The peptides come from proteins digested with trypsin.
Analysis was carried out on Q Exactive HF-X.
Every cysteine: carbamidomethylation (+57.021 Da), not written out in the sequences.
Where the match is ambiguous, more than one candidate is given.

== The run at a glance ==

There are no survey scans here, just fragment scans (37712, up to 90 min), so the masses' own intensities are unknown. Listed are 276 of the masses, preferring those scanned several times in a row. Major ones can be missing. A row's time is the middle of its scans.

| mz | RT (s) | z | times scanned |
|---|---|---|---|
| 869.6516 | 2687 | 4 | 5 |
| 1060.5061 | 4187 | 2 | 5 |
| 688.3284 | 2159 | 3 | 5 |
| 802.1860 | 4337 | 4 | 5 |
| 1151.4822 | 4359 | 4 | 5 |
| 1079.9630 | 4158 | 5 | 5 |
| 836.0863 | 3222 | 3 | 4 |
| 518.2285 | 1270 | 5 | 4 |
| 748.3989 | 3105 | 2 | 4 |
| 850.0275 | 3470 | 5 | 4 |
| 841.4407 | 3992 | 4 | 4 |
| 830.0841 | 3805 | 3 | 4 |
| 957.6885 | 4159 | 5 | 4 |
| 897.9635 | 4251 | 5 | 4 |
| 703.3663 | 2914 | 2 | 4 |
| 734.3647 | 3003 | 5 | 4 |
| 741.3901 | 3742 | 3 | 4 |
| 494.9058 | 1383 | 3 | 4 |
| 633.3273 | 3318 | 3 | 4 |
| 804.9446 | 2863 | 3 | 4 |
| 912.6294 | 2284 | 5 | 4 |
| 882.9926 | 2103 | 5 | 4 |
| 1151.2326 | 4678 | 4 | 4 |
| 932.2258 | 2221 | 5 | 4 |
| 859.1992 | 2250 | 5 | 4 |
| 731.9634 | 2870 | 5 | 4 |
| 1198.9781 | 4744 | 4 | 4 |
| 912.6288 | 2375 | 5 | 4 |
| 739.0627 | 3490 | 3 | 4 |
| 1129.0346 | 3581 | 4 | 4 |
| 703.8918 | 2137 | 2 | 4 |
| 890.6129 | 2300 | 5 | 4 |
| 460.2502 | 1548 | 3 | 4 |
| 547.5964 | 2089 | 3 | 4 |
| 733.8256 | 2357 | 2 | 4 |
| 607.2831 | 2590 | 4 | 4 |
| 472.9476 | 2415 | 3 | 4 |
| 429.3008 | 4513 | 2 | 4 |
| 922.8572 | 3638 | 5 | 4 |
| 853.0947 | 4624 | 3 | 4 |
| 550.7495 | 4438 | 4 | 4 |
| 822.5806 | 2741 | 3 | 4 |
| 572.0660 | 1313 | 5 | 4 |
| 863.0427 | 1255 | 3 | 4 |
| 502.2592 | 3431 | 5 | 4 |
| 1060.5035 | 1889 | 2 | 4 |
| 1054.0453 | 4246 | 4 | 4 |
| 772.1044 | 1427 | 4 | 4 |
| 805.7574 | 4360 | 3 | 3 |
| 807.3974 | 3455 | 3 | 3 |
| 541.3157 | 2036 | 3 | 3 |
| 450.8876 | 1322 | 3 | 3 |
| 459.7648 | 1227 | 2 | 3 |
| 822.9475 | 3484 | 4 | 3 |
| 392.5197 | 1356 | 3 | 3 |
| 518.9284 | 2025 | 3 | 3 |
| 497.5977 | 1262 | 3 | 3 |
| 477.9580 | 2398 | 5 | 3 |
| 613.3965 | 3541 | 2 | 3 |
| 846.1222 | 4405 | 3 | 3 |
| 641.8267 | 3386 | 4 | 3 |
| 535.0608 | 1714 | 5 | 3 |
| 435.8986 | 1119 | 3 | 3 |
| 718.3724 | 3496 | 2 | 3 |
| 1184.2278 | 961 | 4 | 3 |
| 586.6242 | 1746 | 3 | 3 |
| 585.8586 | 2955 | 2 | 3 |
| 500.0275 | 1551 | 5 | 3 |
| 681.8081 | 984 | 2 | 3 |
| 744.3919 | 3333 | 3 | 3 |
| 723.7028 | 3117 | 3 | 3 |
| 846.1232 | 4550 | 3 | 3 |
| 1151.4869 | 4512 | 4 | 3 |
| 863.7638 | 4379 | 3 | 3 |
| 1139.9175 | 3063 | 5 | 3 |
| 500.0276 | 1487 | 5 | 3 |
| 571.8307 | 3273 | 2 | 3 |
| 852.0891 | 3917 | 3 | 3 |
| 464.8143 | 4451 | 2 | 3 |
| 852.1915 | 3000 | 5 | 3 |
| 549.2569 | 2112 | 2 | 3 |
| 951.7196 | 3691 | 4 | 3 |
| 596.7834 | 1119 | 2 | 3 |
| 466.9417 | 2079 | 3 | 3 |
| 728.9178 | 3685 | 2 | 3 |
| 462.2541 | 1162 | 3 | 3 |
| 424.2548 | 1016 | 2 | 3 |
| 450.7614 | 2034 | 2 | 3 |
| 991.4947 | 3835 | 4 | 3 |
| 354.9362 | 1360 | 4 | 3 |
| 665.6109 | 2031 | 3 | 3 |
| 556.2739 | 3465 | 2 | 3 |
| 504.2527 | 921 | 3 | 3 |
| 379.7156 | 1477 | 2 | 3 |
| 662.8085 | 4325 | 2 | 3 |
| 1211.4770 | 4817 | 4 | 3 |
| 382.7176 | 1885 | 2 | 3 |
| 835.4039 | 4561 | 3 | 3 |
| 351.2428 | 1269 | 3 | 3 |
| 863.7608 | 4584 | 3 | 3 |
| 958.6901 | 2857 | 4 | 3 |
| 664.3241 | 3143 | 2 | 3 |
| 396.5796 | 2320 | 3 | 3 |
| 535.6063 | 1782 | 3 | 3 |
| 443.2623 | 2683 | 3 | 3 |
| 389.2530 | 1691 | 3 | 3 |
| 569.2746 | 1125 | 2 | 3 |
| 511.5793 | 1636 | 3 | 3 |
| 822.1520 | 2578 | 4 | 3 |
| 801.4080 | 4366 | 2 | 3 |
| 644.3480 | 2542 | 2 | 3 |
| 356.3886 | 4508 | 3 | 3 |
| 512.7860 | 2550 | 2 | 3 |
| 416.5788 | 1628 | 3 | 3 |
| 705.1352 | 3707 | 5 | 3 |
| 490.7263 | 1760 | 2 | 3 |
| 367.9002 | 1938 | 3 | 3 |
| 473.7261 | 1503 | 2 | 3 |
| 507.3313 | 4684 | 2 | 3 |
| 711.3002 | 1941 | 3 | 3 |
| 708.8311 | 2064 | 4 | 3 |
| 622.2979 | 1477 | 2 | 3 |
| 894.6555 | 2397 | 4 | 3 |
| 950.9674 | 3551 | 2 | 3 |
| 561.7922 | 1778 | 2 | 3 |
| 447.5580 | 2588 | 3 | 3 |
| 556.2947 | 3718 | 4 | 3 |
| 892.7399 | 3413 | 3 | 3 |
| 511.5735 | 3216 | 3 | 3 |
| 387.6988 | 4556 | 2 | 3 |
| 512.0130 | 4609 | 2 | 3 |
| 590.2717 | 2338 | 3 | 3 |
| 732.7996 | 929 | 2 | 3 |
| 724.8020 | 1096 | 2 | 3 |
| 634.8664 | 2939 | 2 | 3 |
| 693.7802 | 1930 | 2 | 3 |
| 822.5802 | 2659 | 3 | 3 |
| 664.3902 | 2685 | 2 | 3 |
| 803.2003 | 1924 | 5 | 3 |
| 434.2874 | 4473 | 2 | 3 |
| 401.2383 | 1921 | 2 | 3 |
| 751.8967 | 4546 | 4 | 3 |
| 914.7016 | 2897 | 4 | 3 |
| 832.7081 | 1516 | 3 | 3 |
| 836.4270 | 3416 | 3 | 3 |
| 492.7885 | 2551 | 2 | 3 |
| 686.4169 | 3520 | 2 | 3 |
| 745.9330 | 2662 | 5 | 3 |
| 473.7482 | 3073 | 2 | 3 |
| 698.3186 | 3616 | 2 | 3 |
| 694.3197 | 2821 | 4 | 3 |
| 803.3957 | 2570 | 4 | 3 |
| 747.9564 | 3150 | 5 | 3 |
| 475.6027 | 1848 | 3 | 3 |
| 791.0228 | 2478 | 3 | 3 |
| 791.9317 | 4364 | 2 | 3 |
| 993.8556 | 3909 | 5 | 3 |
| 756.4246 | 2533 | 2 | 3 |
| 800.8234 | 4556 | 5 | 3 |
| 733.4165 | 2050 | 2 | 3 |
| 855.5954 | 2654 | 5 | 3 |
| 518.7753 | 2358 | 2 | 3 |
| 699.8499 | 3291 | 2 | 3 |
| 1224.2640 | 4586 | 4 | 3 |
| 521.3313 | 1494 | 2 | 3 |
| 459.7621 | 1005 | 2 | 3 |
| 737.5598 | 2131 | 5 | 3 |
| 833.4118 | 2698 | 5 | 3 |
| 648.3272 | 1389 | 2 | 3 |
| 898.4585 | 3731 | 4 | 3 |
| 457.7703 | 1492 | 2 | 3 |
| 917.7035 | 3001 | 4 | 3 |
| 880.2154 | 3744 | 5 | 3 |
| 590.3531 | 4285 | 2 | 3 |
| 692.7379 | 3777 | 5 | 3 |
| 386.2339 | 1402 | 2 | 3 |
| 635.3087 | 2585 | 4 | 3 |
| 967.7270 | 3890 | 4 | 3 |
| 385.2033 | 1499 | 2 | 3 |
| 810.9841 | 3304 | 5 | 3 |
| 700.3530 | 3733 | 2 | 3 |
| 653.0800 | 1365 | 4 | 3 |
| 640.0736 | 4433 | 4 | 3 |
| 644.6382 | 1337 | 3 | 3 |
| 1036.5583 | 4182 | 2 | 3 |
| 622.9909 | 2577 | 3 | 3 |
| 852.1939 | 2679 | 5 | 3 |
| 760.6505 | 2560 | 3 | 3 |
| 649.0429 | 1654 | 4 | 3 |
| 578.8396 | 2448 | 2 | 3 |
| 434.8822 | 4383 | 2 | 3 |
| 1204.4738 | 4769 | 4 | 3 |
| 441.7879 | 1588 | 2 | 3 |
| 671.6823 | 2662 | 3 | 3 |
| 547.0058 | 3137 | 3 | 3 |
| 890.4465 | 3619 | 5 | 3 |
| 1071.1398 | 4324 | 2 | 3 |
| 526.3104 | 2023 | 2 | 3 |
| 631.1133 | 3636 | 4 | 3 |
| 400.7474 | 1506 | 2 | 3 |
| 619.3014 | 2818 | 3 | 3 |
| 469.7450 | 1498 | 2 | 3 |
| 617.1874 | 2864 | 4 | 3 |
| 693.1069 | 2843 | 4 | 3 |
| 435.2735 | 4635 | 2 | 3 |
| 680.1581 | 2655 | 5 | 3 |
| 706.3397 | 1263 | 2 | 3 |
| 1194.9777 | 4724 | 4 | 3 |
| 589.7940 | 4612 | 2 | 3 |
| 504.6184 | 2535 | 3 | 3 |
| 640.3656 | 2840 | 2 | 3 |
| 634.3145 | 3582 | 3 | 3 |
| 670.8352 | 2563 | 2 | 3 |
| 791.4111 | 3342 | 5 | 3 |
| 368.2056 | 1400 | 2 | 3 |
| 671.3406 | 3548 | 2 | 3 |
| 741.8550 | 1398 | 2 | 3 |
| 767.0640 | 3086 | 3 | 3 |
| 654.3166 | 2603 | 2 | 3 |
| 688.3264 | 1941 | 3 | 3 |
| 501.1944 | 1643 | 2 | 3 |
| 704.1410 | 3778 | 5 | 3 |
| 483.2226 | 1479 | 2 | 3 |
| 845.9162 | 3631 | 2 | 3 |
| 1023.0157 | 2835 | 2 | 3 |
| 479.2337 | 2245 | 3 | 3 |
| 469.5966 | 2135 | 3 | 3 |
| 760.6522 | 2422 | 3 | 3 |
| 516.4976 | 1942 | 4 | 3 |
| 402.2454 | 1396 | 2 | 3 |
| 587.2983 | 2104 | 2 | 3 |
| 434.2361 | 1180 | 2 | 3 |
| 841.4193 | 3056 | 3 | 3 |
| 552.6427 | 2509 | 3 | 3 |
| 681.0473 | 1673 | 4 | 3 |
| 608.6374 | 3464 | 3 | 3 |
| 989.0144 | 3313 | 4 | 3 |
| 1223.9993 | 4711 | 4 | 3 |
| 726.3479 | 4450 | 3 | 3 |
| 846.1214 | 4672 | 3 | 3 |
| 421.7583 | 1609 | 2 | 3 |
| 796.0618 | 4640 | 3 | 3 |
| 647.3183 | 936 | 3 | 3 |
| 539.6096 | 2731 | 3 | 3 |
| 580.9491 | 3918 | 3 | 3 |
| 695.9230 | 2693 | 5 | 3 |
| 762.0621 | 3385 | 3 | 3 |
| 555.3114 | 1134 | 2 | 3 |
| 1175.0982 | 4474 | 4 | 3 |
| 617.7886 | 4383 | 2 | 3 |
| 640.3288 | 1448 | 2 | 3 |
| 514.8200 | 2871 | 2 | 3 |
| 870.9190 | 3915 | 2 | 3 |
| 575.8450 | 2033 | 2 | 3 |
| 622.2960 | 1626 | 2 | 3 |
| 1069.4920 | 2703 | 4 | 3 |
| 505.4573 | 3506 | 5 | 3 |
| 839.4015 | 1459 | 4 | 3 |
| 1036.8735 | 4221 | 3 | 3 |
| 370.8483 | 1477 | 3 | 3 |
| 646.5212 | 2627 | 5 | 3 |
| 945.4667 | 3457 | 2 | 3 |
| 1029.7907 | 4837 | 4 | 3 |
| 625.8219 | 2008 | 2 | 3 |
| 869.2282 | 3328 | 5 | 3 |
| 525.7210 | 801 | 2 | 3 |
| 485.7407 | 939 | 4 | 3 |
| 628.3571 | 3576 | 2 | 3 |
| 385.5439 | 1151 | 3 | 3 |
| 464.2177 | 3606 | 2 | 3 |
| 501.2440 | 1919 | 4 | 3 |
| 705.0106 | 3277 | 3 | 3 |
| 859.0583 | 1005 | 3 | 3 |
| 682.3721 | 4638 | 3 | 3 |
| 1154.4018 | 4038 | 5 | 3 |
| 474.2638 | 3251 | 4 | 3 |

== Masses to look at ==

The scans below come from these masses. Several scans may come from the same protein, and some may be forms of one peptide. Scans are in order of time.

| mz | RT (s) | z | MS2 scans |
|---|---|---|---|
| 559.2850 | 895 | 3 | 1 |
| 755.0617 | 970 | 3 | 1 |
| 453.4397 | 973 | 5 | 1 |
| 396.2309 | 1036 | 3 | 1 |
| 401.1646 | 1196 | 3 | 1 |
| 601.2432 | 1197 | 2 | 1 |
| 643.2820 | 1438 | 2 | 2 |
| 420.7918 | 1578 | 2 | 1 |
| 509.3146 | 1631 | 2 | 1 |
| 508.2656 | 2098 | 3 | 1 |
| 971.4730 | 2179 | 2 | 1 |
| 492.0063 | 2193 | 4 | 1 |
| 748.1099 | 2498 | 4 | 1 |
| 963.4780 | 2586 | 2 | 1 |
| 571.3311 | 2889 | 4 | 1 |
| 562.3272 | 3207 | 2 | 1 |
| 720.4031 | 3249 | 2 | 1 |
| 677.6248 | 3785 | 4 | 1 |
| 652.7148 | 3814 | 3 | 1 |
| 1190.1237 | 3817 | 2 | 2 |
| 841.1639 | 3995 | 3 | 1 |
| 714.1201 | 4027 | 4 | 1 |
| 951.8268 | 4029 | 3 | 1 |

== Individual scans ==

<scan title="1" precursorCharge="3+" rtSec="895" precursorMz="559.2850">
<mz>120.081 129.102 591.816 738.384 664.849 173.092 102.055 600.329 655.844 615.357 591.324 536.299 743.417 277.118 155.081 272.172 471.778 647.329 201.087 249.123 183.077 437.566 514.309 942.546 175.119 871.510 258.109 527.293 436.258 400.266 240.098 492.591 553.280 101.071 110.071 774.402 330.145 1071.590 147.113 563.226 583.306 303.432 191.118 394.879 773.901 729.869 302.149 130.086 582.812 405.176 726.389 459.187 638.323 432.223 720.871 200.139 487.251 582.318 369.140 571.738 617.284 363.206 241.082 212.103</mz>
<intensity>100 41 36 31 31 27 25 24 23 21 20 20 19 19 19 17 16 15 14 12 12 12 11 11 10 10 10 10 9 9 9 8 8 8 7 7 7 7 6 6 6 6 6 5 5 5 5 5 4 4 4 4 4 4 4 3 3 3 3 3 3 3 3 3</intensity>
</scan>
Identified fragments: 101.07 imm Q, 102.06 a1, 120.08 imm F, 173.09 a2, 175.12 y1, 183.08 b2-H2O, 200.14 internal AK, 201.09 b2, 240.10 internal EQ-H2O, 249.12 internal FE-CO, 258.11 internal EQ, 272.17 y2, 277.12 internal FE, 330.15 b3-H2O, 363.21 y6-H2O^2+, 400.27 y3, 405.18 internal FEQ, 436.26 y7^2+, 459.19 b4-H2O, 471.78 y8^2+, 492.59 y12^3+, 514.31 y4, 527.29 y9-H2O^2+, 536.30 y9^2+, 553.28 precursor-H2O^3+, 591.32 y10-H2O^2+, 591.82 y10-NH3^2+, 600.33 y10^2+, 615.36 y5, 655.84 y11-H2O^2+, 664.85 y11^2+, 726.39 y6-NH3, 729.87 y12-NH3^2+, 738.38 y12^2+, 743.42 y6, 773.90 y13^2+, 774.40 y13^2+ M+1, 871.51 y7, 942.55 y8, 1071.59 y9
Leading candidate: EAFEQEAKQTNKPR (0.99)

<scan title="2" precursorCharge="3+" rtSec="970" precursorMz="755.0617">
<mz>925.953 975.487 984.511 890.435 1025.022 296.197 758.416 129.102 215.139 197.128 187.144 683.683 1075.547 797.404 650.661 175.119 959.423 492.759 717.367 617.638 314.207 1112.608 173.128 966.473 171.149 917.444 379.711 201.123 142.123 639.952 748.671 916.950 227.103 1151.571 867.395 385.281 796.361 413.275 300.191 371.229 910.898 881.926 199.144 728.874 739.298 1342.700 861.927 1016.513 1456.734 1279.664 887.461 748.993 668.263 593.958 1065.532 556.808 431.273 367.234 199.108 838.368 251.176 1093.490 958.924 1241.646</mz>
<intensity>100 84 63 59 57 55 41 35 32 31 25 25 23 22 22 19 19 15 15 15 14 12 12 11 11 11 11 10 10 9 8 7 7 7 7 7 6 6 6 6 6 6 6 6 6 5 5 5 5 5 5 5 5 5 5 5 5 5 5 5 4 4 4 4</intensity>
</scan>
Identified fragments: 171.15 internal VV-CO, 173.13 internal TV-CO, 175.12 y1, 187.14 a2, 197.13 b2-H2O, 199.11 internal PT, 199.14 internal VV, 201.12 internal TV, 215.14 b2, 227.10 internal PE, 296.20 b3-H2O, 300.19 internal TVV, 314.21 b3, 371.23 internal TVVA, 379.71 y6^2+, 385.28 a4, 413.28 b4, 431.27 y3, 492.76 y8^2+, 556.81 y9^2+, 650.66 y17^3+, 683.68 y18^3+, 717.37 y19^3+, 728.87 y12^2+, 758.42 y6, 797.40 y13^2+, 861.93 y14^2+, 881.93 y15-NH3^2+, 887.46 y7, 890.44 y15^2+, 916.95 b17^2+, 917.44 y16-NH3^2+, 925.95 y16^2+, 975.49 y17^2+, 984.51 y8, 1016.51 y18-NH3^2+, 1025.02 y18^2+, 1075.55 y19^2+, 1112.61 y9, 1151.57 b11, 1241.65 y10, 1279.66 b12, 1342.70 y11, 1456.73 y12
Leading candidate: ITVVAGEHNTEKPEPTEQKR (0.99)

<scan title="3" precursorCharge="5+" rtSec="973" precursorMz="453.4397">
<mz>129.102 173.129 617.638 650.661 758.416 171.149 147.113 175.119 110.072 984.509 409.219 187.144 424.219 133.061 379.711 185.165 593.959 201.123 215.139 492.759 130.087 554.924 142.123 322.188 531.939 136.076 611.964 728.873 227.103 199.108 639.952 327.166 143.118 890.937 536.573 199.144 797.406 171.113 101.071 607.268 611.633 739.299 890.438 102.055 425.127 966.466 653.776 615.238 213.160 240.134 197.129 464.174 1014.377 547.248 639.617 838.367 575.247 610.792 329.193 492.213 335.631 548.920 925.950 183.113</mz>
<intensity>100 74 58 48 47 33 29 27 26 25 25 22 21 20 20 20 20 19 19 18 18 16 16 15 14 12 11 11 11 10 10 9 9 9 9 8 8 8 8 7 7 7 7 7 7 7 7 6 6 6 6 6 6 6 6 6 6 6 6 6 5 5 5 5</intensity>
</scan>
Same neutral mass as scan 2, at another charge and at about the same time. The peaks in common include scan 2's y6^2+, y8, y8^2+, y12^2+, y13^2+, y15^2+, y16^2+ and y17^3+.
Identified fragments: 101.07 imm Q, 102.06 imm E, 110.07 imm H, 175.12 y1, 187.14 a2, 197.13 b2-H2O, 215.14 b2, 379.71 y6^2+, 492.76 y8^2+, 531.94 y13^3+, 593.96 y15^3+, 611.63 b17^3+, 611.96 b17^3+ M+1, 617.64 y16^3+, 650.66 y17^3+, 728.87 y12^2+, 758.42 y6, 797.41 y13^2+, 890.44 y15^2+, 890.94 y15^2+ M+1, 925.95 y16^2+, 984.51 y8
Leading candidate: ITVVAGEHNTEKPEPTEQKR (0.99)

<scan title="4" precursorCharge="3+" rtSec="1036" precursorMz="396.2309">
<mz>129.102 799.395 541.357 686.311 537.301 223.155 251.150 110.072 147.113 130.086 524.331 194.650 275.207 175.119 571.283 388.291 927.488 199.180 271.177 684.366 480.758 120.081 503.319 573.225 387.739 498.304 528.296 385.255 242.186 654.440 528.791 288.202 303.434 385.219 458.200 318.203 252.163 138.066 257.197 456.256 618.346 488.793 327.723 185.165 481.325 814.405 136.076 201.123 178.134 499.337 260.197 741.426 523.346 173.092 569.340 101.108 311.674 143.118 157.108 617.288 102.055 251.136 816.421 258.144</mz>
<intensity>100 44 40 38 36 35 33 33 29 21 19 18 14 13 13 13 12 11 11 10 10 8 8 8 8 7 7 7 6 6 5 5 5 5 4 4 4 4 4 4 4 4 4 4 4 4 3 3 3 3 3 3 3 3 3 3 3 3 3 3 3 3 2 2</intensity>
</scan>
Identified fragments: 101.11 imm K, 129.10 y1-H2O, 130.09 y1-NH3, 147.11 y1, 194.65 y3^2+, 199.18 a2, 252.16 y4^2+, 257.20 y2-H2O, 275.21 y2, 385.22 internal LRD, 388.29 y3, 456.26 internal LRDA, 458.20 internal RDAD, 480.76 y8^2+, 498.30 b4, 503.32 y4, 528.30 y9-H2O^2+, 528.79 y9-NH3^2+, 537.30 y9^2+, 569.34 b5, 618.35 y5, 684.37 b6, 799.40 b7
Leading candidate: LLRDADDLKK (0.99)

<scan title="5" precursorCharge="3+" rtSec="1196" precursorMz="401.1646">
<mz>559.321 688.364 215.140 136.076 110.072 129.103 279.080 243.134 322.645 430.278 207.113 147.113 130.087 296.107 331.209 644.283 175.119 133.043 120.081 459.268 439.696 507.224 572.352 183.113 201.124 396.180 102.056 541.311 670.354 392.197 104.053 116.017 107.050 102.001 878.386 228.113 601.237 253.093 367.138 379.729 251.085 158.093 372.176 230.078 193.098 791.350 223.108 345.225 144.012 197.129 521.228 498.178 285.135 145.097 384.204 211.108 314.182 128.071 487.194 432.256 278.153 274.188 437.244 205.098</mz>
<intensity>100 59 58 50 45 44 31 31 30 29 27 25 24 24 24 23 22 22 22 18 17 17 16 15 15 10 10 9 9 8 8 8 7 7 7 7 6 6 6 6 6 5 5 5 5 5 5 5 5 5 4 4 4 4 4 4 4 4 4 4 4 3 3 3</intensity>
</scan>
Identified fragments: 104.05 imm M, 110.07 imm H, 120.08 imm F, 129.10 y1-H2O, 130.09 y1-NH3, 133.04 a1, 136.08 imm Y, 147.11 y1, 278.15 y2, 296.11 a2, 322.65 y5^2+, 367.14 internal HDN, 392.20 y3, 396.18 y6^2+, 439.70 y7^2+, 487.19 internal SFHD, 498.18 internal HDNM, 507.22 y4, 521.23 y8^2+, 644.28 y5, 791.35 y6, 878.39 y7
Leading candidate: CYSFHDNMK (0.99)

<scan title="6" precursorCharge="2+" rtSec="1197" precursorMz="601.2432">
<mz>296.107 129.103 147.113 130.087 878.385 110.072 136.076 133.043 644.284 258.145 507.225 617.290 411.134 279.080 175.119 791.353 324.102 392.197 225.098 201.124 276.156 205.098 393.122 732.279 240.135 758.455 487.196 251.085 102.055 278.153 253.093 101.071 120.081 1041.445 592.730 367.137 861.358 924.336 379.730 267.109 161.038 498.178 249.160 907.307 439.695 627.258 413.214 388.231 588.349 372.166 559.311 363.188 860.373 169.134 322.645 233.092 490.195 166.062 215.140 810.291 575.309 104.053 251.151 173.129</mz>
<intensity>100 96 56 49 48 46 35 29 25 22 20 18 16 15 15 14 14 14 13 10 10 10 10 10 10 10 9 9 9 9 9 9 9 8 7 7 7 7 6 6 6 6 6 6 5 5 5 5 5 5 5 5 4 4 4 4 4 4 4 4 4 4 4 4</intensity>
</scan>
Same neutral mass as scan 5, at another charge and at about the same time. Shared peaks include that scan's y2, y3, y4, y5, y5^2+, y6, y7 and y7^2+.
Identified fragments: 104.05 imm M, 110.07 imm H, 120.08 imm F, 129.10 y1-H2O, 130.09 y1-NH3, 133.04 a1, 136.08 imm Y, 147.11 y1, 225.10 internal HD-CO, 253.09 internal HD, 278.15 y2, 296.11 a2, 322.65 y5^2+, 324.10 b2, 367.14 internal HDN, 372.17 internal SFH, 392.20 y3, 393.12 b3-H2O, 411.13 b3, 439.70 y7^2+, 487.20 internal SFHD, 490.20 y4-NH3, 498.18 internal HDNM, 507.23 y4, 592.73 precursor-NH3^2+, 627.26 y5-NH3, 644.28 y5, 791.35 y6, 810.29 b6, 860.37 y7-H2O, 861.36 y7-NH3, 878.39 y7, 907.31 b7-NH3, 924.34 b7, 1041.45 y8
Leading candidate: CYSFHDNMK (0.99)

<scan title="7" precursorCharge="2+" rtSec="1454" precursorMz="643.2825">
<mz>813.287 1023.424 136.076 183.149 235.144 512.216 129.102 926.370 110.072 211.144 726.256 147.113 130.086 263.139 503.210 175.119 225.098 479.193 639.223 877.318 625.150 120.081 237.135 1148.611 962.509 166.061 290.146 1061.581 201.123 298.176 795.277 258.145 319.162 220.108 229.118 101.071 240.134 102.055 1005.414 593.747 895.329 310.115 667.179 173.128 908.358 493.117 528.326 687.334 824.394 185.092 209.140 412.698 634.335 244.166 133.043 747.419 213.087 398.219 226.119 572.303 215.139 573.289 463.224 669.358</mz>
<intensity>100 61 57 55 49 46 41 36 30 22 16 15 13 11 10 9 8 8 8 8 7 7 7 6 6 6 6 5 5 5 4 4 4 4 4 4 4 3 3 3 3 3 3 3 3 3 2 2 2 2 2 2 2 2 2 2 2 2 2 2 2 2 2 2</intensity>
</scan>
Identified fragments: 129.10 y1-H2O, 130.09 y1-NH3, 133.04 imm C(cam), 136.08 imm Y, 147.11 y1, 173.13 internal LS-CO, 183.15 internal PL-CO, 201.12 internal LS, 211.14 internal PL, 235.14 a2, 263.14 b2, 298.18 internal PLS, 319.16 y3, 479.19 y4, 493.12 internal CCGD, 503.21 y9-H2O^2+, 512.22 y9^2+, 593.75 y10^2+, 639.22 y5, 726.26 y6, 795.28 y7-H2O, 813.29 y7, 908.36 y8-H2O, 926.37 y8, 1005.41 y9-H2O, 1023.42 y9
Leading candidate: VYPLSSCCGDK (0.99)

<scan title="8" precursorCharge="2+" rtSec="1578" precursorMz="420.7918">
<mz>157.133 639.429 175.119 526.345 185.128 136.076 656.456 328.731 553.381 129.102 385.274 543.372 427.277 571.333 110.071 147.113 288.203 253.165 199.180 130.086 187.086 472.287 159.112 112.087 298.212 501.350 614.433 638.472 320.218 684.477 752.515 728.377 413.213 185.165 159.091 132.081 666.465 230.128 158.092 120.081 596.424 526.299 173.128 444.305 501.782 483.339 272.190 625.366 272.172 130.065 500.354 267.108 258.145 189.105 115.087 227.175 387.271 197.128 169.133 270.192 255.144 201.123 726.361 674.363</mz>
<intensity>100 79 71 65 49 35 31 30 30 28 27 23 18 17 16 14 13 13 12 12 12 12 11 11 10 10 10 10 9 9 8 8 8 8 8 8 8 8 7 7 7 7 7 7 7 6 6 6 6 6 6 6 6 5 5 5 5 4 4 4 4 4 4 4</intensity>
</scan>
Identified fragments: 112.09 imm R-NH3, 157.13 a2, 158.09 y1-NH3, 175.12 y1, 185.13 b2, 199.18 internal IL-CO, 227.18 internal IL, 270.19 internal IR, 272.19 y4^2+, 298.21 b3, 320.22 y5-NH3^2+, 328.73 y5^2+, 385.27 y6^2+, 526.35 y4-NH3, 543.37 y4, 638.47 a6, 639.43 y5-NH3, 656.46 y5, 666.47 b6, 752.52 y6-NH3
Leading candidate: AILIRVR (0.30); alternatively IALVRLR (0.20); alternatively AILVRLR (0.10)

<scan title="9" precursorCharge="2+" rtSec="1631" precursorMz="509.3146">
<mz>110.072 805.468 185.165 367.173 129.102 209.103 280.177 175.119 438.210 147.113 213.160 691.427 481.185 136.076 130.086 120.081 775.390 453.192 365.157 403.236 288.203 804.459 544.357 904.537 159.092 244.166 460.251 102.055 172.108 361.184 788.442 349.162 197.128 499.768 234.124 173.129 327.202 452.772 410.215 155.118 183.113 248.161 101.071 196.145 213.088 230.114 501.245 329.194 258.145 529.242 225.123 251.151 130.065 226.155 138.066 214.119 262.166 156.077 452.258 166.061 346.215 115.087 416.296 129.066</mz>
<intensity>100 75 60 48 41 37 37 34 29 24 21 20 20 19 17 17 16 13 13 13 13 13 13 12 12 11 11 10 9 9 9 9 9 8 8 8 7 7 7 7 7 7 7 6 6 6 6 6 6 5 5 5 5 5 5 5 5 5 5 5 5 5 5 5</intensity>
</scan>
Identified fragments: 101.07 imm Q, 120.08 imm F, 175.12 y1, 185.17 a2, 213.16 b2, 327.20 b3, 346.22 y5^2+, 361.18 internal VNF, 403.24 y6^2+, 416.30 y3, 452.77 y7^2+, 544.36 y4, 691.43 y5, 788.44 y6-NH3, 805.47 y6, 904.54 y7
Leading candidate: LVNFQLKR (0.98)

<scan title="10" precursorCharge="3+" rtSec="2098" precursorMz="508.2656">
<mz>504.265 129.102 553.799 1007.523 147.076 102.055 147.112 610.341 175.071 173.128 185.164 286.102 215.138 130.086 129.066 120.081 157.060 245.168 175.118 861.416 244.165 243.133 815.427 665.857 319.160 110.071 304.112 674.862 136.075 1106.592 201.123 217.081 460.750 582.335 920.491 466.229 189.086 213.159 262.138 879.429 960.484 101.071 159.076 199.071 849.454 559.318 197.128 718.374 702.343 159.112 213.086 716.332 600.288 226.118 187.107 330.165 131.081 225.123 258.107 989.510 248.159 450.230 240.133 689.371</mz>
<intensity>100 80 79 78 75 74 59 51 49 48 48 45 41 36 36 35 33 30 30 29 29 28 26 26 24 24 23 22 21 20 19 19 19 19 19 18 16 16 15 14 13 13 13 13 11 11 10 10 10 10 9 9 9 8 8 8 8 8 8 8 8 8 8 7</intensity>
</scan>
Identified fragments: 102.06 imm E, 120.08 imm F, 129.10 y1-H2O, 130.09 y1-NH3, 131.08 internal SA-CO, 147.08 a2, 147.11 y1, 157.06 b2-H2O, 159.08 internal SA, 159.11 internal VS-CO, 175.07 b2, 185.16 internal LV-CO, 187.11 internal VS, 189.09 internal SE-CO, 199.07 internal SE-H2O, 213.16 internal LV, 215.14 internal EL-CO, 217.08 internal SE, 225.12 internal EL-H2O, 243.13 internal EL, 262.14 y2, 286.10 b3-H2O, 304.11 b3, 319.16 y3, 330.17 internal SEL, 460.75 y8^2+, 466.23 y4, 504.27 y9^2+, 553.80 y10^2+, 610.34 y11^2+, 665.86 y12-H2O^2+, 674.86 y12^2+, 718.37 y13^2+, 849.45 y7, 920.49 y8, 989.51 y9-H2O, 1007.52 y9, 1106.59 y10
Leading candidate: SSELVSANRLFGDK (0.99)

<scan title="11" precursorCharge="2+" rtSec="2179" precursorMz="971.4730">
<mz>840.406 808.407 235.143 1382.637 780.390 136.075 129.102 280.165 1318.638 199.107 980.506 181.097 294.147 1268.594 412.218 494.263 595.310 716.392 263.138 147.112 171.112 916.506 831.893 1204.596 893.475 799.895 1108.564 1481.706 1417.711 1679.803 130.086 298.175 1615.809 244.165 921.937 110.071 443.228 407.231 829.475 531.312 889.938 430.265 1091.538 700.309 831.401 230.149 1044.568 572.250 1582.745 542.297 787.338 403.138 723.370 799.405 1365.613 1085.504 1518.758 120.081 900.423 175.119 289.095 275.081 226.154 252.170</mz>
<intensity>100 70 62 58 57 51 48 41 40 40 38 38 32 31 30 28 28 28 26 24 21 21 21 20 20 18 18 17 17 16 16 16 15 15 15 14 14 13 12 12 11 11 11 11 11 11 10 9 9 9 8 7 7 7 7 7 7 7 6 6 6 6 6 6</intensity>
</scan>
Identified fragments: 129.10 y1-H2O, 130.09 y1-NH3, 136.08 imm Y, 147.11 y1, 171.11 internal LG, 181.10 internal PT-H2O, 199.11 internal PT, 230.15 y2-CH4SO, 235.14 a2, 263.14 b2, 275.08 internal NC, 280.17 internal PTV-H2O, 289.10 internal CQ, 294.15 y2, 298.18 internal PTV, 403.14 internal NCQ, 407.23 y3, 412.22 internal PTVN, 430.27 y4-CH4SO, 443.23 b4-H2O, 494.26 y4, 531.31 y5-CH4SO, 542.30 b5-H2O, 572.25 internal PTVNC, 595.31 y5, 700.31 internal PTVNCQ, 716.39 y7-CH4SO, 723.37 y6, 780.39 y7, 808.41 y15-CH4SO^2+, 829.48 y8-CH4SO, 831.40 y15-H2O^2+, 831.89 y15-NH3^2+, 840.41 y15^2+, 889.94 y16-CH4SO^2+, 893.48 y8, 916.51 y9-CH4SO, 921.94 y16^2+, 980.51 y9, 1044.57 y10-CH4SO, 1091.54 y10-NH3, 1108.56 y10, 1204.60 y11-CH4SO, 1268.59 y11, 1318.64 y12-CH4SO, 1365.61 y12-NH3, 1382.64 y12, 1417.71 y13-CH4SO, 1481.71 y13, 1518.76 y14-CH4SO, 1582.75 y14, 1615.81 y15-CH4SO, 1679.80 y15
Leading candidate: VYPTVNCQSLGQTSLM[Oxidation]K (0.99)

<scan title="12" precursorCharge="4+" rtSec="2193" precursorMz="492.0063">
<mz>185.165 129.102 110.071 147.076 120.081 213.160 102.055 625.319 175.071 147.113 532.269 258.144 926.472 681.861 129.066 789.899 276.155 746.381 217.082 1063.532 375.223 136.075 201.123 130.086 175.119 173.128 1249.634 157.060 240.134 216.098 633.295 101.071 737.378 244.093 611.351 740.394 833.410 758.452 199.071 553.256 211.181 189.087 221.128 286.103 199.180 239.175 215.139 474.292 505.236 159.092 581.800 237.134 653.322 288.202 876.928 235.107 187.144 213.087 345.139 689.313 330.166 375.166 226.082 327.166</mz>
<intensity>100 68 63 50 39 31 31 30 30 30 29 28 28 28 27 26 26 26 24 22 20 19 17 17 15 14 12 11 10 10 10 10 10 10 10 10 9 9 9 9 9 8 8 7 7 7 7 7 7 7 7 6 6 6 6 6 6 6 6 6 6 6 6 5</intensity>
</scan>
Identified fragments: 102.06 imm E, 110.07 imm H, 129.10 y1-H2O, 130.09 y1-NH3, 147.08 internal SS-CO, 147.11 y1, 157.06 internal SS-H2O, 159.09 imm W, 173.13 internal LS-CO, 175.07 internal SS, 185.17 a2, 189.09 internal SE-CO, 199.07 internal SE-H2O, 201.12 internal LS, 213.16 b2, 217.08 internal SE, 237.13 internal VH, 258.14 y2-H2O, 276.16 y2, 330.17 internal SEI, 375.22 y3, 474.29 y4, 532.27 y8^2+, 581.80 y9^2+, 611.35 y5, 625.32 y10^2+, 681.86 y11^2+, 737.38 y12-H2O^2+, 740.39 y6, 746.38 y12^2+, 789.90 y13^2+, 833.41 y14^2+, 876.93 y15^2+, 926.47 y7, 1063.53 y8, 1249.63 y10
Leading candidate: VLSSSEISVHWEHVVEK (0.99)

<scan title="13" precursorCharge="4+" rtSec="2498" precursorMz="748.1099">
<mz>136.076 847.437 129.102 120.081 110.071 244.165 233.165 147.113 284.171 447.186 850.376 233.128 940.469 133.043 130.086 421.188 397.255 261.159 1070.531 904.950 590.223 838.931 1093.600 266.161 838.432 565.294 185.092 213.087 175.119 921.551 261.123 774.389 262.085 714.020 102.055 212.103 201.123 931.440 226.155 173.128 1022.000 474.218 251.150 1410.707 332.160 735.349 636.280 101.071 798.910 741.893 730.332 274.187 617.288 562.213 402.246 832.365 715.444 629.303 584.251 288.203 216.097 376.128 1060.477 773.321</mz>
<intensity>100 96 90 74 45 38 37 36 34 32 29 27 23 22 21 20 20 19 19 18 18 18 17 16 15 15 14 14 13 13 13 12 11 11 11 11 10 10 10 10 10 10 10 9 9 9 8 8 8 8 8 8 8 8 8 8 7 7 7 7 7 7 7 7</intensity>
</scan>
Identified fragments: 110.07 imm H, 120.08 imm F, 129.10 y1-H2O, 130.09 y1-NH3, 133.04 imm C(cam), 136.08 imm Y, 147.11 y1, 185.09 internal DP-CO, 212.10 internal PN, 213.09 internal DP, 216.10 internal NT, 233.13 internal PY-CO, 233.17 a2, 251.15 internal IH, 261.12 internal PY, 261.16 b2, 262.09 internal CT, 266.16 y2-H2O, 284.17 y2, 332.16 internal PYA, 376.13 internal NTC, 397.26 y3, 421.19 b3, 447.19 internal DPYA, 565.29 y16^3+, 636.28 b6, 714.02 y20^3+, 735.35 b7, 741.89 y14^2+, 798.91 y15^2+, 832.37 b8-H2O, 838.43 y16-H2O^2+, 838.93 y16-NH3^2+, 847.44 y16^2+, 850.38 b8, 904.95 y17^2+, 921.55 y9, 940.47 y18^2+, 1022.00 y19^2+, 1070.53 y20^2+, 1093.60 y11
Leading candidate: FLCTGGVDPYADPNTCKGDSGGPLIIHK (0.99)

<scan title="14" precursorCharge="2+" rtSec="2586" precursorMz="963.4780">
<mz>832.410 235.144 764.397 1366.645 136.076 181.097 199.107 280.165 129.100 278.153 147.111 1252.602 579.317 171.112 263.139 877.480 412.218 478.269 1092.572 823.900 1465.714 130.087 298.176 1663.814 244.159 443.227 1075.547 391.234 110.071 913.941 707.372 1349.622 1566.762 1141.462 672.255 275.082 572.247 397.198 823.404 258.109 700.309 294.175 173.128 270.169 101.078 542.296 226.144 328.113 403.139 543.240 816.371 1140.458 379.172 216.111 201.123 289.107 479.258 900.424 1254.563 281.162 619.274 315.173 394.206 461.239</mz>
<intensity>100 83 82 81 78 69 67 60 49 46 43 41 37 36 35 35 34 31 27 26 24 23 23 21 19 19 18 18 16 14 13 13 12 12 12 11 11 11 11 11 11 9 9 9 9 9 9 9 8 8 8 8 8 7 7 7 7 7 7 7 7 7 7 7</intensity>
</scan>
Against scan 11, this peptide measures about 15.99 Da lighter. The peaks in common include that scan's b2 and y1. Moved by the same mass: that scan's y2 to 278.15, y3 to 391.23, y4 to 478.27, y5 to 579.32, y6 to 707.37.
Identified fragments: 130.09 y1-NH3, 136.08 imm Y, 147.11 y1, 171.11 internal LG, 173.13 internal TV-CO, 181.10 internal PT-H2O, 199.11 internal PT, 201.12 internal TV, 235.14 a2, 263.14 b2, 275.08 internal NC, 278.15 y2, 280.17 internal PTV-H2O, 298.18 internal PTV, 391.23 y3, 403.14 internal NCQ, 412.22 internal PTVN, 443.23 b4-H2O, 461.24 b4, 478.27 y4, 542.30 b5-H2O, 572.25 internal PTVNC, 579.32 y5, 700.31 internal PTVNCQ, 707.37 y6, 764.40 y7, 816.37 b7-H2O, 823.40 y15-H2O^2+, 823.90 y15-NH3^2+, 832.41 y15^2+, 877.48 y8, 913.94 y16^2+, 1075.55 y10-NH3, 1092.57 y10, 1252.60 y11, 1349.62 y12-NH3, 1366.65 y12, 1465.71 y13, 1566.76 y14, 1663.81 y15
Leading candidate: VYPTVNCQSLGQTSLMK (0.99)

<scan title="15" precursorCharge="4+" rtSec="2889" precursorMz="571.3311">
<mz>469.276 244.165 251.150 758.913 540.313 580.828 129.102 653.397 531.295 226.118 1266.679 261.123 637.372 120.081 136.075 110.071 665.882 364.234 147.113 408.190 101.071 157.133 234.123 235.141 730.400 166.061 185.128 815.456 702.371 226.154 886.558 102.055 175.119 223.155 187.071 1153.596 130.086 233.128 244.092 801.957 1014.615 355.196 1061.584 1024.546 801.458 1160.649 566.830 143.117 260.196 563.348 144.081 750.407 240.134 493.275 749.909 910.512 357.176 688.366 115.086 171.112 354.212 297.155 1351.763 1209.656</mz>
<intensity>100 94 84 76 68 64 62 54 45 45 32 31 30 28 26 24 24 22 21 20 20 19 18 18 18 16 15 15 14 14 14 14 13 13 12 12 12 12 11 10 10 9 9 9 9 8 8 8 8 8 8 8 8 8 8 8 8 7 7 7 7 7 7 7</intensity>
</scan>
Identified fragments: 101.07 imm Q, 102.06 imm E, 110.07 imm H, 129.10 y1-H2O, 130.09 y1-NH3, 143.12 internal LG-CO, 147.11 y1, 157.13 internal LA-CO, 171.11 internal LG, 185.13 internal LA, 187.07 internal EG, 223.16 a2, 226.12 internal PQ, 226.15 y2-H2O, 235.14 y4^2+, 244.09 internal GEG, 244.17 y2, 251.15 b2, 297.16 internal APQ, 354.21 y3-H2O, 355.20 y3-NH3, 357.18 internal LGEG, 364.23 b3, 469.28 y4, 493.28 b4, 531.30 b9^2+, 540.31 y5, 566.83 precursor-H2O^4+, 580.83 b10^2+, 637.37 b11^2+, 653.40 y6, 665.88 b12^2+, 730.40 b13^2+, 749.91 b14-H2O^2+, 750.41 b14-NH3^2+, 758.91 b14^2+, 815.46 b15^2+, 1061.58 b9, 1160.65 b10
Leading candidate: LHLEGNRLQVLGEGLLAPQPK (0.99)

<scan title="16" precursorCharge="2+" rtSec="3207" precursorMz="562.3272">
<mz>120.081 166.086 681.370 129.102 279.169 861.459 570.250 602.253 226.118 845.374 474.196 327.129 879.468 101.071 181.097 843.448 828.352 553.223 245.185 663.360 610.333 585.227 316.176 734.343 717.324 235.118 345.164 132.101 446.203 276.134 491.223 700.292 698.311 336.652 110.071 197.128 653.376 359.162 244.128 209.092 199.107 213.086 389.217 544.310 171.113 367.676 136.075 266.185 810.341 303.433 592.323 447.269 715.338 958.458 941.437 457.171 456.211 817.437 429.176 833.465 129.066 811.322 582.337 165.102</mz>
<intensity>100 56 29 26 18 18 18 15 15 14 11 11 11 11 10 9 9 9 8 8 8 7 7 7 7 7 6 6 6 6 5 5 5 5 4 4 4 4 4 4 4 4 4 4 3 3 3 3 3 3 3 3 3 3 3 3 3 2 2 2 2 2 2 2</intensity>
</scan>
Identified fragments: 110.07 imm H, 132.10 y1, 136.08 imm Y, 235.12 b2, 245.19 y2, 316.18 b3-H2O, 447.27 b4, 582.34 a5, 592.32 b5-H2O, 610.33 b5, 653.38 a6, 663.36 b6-H2O, 681.37 b6, 861.46 b8-H2O, 879.47 b8
Leading candidate: HPVLYAPTIL (0.99)

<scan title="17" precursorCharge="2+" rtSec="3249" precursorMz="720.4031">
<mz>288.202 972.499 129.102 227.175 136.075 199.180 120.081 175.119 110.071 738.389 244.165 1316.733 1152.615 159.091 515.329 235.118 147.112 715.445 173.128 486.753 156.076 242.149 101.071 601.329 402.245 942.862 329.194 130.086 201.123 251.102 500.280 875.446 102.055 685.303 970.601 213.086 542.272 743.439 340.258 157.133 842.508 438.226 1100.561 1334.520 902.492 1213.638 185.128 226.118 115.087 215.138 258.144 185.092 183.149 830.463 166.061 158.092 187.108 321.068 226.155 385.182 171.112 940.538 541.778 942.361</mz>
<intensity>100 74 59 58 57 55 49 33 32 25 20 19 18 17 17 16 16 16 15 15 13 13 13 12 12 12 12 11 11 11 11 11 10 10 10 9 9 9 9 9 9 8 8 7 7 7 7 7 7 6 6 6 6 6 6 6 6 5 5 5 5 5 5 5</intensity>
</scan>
Identified fragments: 101.07 imm Q, 110.07 imm H, 158.09 y1-NH3, 175.12 y1, 185.09 internal PD-CO, 199.18 a2, 213.09 internal PD, 226.12 internal QP, 227.18 b2, 235.12 internal PH, 242.15 internal IQ, 288.20 y2, 340.26 b3, 438.23 y7^2+, 486.75 y8^2+, 500.28 y4, 541.78 y9-H2O^2+, 542.27 y9-NH3^2+, 601.33 y5, 685.30 internal PHHTPD, 738.39 y6, 875.45 y7, 940.54 b8, 972.50 y8, 1100.56 y9, 1152.62 b10, 1213.64 y10
Leading candidate: LLIQPHHTPDLR (0.90)

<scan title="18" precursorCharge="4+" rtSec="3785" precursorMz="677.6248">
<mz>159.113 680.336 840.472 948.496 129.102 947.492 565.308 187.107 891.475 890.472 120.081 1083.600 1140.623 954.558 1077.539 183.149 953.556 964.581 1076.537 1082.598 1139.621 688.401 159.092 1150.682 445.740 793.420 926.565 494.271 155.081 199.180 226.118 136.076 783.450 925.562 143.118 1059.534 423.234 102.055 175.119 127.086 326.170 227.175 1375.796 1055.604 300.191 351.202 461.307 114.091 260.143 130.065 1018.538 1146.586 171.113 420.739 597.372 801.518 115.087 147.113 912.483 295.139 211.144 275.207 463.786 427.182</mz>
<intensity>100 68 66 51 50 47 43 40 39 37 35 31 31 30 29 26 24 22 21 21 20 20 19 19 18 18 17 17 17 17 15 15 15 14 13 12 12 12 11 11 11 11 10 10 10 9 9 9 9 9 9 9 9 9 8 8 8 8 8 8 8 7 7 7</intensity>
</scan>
Identified fragments: 102.06 imm E, 120.08 imm F, 129.10 y1-H2O, 136.08 imm Y, 147.11 y1, 159.11 a2, 187.11 b2, 275.21 y2, 300.19 b3, 427.18 internal PEAE, 461.31 y4, 688.40 y12^2+, 801.52 y7, 964.58 y8, 1018.54 y18^2+, 1150.68 y10, 1375.80 y12
Leading candidate: SVLLMKPEAEFSPQSVYNLLSVKK (0.90)

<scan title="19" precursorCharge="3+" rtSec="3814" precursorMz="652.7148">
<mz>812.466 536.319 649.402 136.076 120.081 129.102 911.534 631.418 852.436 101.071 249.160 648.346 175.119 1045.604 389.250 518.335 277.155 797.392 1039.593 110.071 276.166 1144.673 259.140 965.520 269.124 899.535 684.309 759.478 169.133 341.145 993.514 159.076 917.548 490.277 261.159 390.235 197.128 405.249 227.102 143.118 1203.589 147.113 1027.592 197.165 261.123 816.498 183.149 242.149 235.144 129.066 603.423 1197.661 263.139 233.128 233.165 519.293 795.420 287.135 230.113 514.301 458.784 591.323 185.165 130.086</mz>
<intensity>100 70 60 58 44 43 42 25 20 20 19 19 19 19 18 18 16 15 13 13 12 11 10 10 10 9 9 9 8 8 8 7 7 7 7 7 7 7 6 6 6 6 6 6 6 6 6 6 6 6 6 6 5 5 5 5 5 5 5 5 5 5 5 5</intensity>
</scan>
Identified fragments: 101.07 imm Q, 120.08 imm F, 136.08 imm Y, 159.08 internal GT, 175.12 y1, 230.11 internal TQ, 233.17 internal IF-CO, 235.14 internal VY-CO, 242.15 internal IQ, 249.16 internal LY-CO, 259.14 y2-NH3, 261.16 internal IF, 263.14 internal VY, 269.12 internal QGT-H2O, 276.17 y2, 277.16 internal LY, 287.14 internal QGT, 389.25 y3, 405.25 b3, 514.30 b9-H2O^2+, 518.34 b4, 519.29 y4-NH3, 536.32 y4, 603.42 a5, 631.42 b5, 649.40 y5, 759.48 b6, 812.47 y6, 816.50 b7, 899.54 b8-H2O, 911.53 y7, 917.55 b8, 1027.59 b9-H2O, 1039.59 y8, 1045.60 b9, 1144.67 b10, 1197.66 y10
Leading candidate: KLYLIQGTQVYIFLTR (0.99)

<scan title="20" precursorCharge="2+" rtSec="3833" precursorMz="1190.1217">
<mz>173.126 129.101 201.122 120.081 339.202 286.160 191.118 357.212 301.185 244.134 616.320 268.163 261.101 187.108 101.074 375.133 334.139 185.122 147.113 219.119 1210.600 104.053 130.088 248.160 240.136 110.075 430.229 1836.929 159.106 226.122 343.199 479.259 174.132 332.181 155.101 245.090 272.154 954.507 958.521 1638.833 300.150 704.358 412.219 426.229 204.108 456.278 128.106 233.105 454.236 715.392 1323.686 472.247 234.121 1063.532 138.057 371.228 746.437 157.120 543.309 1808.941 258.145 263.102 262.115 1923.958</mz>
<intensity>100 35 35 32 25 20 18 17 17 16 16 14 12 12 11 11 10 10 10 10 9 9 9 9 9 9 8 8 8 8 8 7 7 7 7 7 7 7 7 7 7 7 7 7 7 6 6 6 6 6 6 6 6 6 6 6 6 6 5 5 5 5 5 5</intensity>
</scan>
Identified fragments: 120.08 imm F, 129.10 y1-H2O, 130.09 y1-NH3, 147.11 y1, 187.11 y2-NH3, 240.14 internal AVS-H2O, 258.15 internal AVS, 268.16 b3-H2O, 339.20 b4-H2O, 357.21 b4, 456.28 b5, 479.26 y4, 543.31 b6, 616.32 y5, 715.39 y6, 1063.53 y9, 1210.60 y10, 1323.69 y11, 1836.93 y16, 1923.96 y17
Leading candidate: ALTAVSPDSTLLFNAYVHFQGK (0.90)

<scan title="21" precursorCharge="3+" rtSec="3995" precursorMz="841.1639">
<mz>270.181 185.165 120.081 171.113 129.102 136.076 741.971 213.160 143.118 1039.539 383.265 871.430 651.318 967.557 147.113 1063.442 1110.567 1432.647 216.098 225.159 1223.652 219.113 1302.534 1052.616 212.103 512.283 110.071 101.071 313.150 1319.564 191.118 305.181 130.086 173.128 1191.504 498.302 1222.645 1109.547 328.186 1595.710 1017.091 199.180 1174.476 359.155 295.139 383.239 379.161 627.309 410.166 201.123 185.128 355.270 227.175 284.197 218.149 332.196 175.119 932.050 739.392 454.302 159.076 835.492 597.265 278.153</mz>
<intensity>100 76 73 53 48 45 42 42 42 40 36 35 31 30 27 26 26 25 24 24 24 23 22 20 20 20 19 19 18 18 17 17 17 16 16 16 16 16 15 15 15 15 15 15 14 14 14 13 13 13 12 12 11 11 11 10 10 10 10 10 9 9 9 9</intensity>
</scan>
Identified fragments: 129.10 y1-H2O, 130.09 y1-NH3, 147.11 y1, 201.12 y2-NH3, 218.15 y2, 305.18 y3, 498.30 b4, 741.97 y14^2+, 835.49 precursor-NH3^3+, 932.05 b16^2+, 967.56 b17^2+, 1017.09 b18^2+, 1039.54 b9, 1052.62 b19^2+
Leading candidate: RLLDSLPEDTRLILLNAVALSAK (0.90)

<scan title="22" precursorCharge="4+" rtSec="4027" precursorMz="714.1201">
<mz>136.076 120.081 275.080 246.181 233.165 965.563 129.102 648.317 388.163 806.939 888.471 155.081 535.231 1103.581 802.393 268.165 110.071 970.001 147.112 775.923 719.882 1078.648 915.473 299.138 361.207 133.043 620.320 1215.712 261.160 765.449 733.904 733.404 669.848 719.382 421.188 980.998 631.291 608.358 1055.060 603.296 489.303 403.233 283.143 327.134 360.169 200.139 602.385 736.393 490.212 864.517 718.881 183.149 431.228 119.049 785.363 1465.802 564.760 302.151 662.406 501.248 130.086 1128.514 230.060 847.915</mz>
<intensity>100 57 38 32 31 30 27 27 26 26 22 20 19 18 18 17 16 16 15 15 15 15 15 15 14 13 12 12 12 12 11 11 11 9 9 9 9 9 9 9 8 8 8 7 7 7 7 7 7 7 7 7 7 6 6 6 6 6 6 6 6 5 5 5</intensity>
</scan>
Identified fragments: 110.07 imm H, 120.08 imm F, 129.10 y1-H2O, 130.09 y1-NH3, 133.04 imm C(cam), 136.08 imm Y, 147.11 y1, 155.08 internal PG, 233.17 a2, 246.18 y2, 261.16 b2, 268.17 internal IPG, 275.08 internal CN, 299.14 internal YY-CO, 327.13 internal YY, 361.21 y3, 388.16 internal LCN, 421.19 b3, 431.23 internal PGLY, 489.30 y4, 501.25 internal LCNI, 535.23 b4, 602.39 y5, 608.36 y10^2+, 620.32 a5, 631.29 b5-NH3, 648.32 b5, 733.40 y12^2+, 733.90 y12^2+ M+1, 765.45 y6, 785.36 b7-NH3, 802.39 b7, 806.94 y13^2+, 864.52 y7, 888.47 y14^2+, 915.47 b8, 965.56 y8, 970.00 y15^2+, 1055.06 y17^2+, 1078.65 y9, 1103.58 y18^2+, 1215.71 y10, 1465.80 y12
Leading candidate: FLCNIPGLYYFSYHITVYLKDVK (0.99)

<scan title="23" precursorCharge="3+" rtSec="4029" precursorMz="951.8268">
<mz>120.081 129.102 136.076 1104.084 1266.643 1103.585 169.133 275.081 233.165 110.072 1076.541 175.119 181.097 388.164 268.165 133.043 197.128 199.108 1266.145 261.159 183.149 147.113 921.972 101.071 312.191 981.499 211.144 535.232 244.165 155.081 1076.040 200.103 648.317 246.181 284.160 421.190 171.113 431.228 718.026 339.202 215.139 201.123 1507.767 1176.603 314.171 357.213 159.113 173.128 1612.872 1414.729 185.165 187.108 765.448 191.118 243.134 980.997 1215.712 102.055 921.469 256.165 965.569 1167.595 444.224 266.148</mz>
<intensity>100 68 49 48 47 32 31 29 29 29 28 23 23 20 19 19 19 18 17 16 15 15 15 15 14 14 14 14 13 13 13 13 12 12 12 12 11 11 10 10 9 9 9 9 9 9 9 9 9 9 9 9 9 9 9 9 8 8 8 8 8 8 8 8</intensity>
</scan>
The same neutral mass as scan 22, at another charge and at about the same time. Recurring here: scan 22's b4, b5, y1, y2, y6, y8, y10 and y18^2+.
Identified fragments: 110.07 imm H, 120.08 imm F, 129.10 y1-H2O, 133.04 imm C(cam), 136.08 imm Y, 147.11 y1, 233.17 a2, 246.18 y2, 261.16 b2, 268.17 internal IPG, 357.21 internal LKD, 388.16 internal LCN, 421.19 b3, 431.23 internal PGLY, 535.23 b4, 648.32 b5, 765.45 y6, 965.57 y8, 1103.59 y18^2+, 1104.08 y18^2+ M+1, 1215.71 y10, 1612.87 y13
Leading candidate: FLCNIPGLYYFSYHITVYLKDVK (0.90)

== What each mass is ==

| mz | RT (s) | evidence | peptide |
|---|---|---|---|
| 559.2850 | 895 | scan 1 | EAFEQEAKQTNKPR |
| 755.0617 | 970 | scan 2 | ITVVAGEHNTEKPEPTEQKR |
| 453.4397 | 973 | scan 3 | ITVVAGEHNTEKPEPTEQKR |
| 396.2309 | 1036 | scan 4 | LLRDADDLKK |
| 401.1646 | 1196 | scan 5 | CYSFHDNMK |
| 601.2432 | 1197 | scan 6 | CYSFHDNMK |
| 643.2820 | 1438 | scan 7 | VYPLSSCCGDK |
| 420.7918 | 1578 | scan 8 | AILIRVR (only a guess) |
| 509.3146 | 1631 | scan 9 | LVNFQLKR |
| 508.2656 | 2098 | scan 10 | SSELVSANRLFGDK |
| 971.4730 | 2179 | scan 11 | VYPTVNCQSLGQTSLM[Oxidation]K |
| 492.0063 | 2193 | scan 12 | VLSSSEISVHWEHVVEK |
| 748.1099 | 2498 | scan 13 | FLCTGGVDPYADPNTCKGDSGGPLIIHK |
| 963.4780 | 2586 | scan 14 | VYPTVNCQSLGQTSLMK |
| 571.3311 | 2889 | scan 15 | LHLEGNRLQVLGEGLLAPQPK |
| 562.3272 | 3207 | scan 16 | HPVLYAPTIL |
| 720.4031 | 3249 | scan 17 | LLIQPHHTPDLR |
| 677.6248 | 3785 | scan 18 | SVLLMKPEAEFSPQSVYNLLSVKK |
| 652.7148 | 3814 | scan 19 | KLYLIQGTQVYIFLTR |
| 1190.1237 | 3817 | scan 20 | ALTAVSPDSTLLFNAYVHFQGK |
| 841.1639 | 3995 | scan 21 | RLLDSLPEDTRLILLNAVALSAK |
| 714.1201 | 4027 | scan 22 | FLCNIPGLYYFSYHITVYLKDVK |
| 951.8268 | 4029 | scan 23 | FLCNIPGLYYFSYHITVYLKDVK |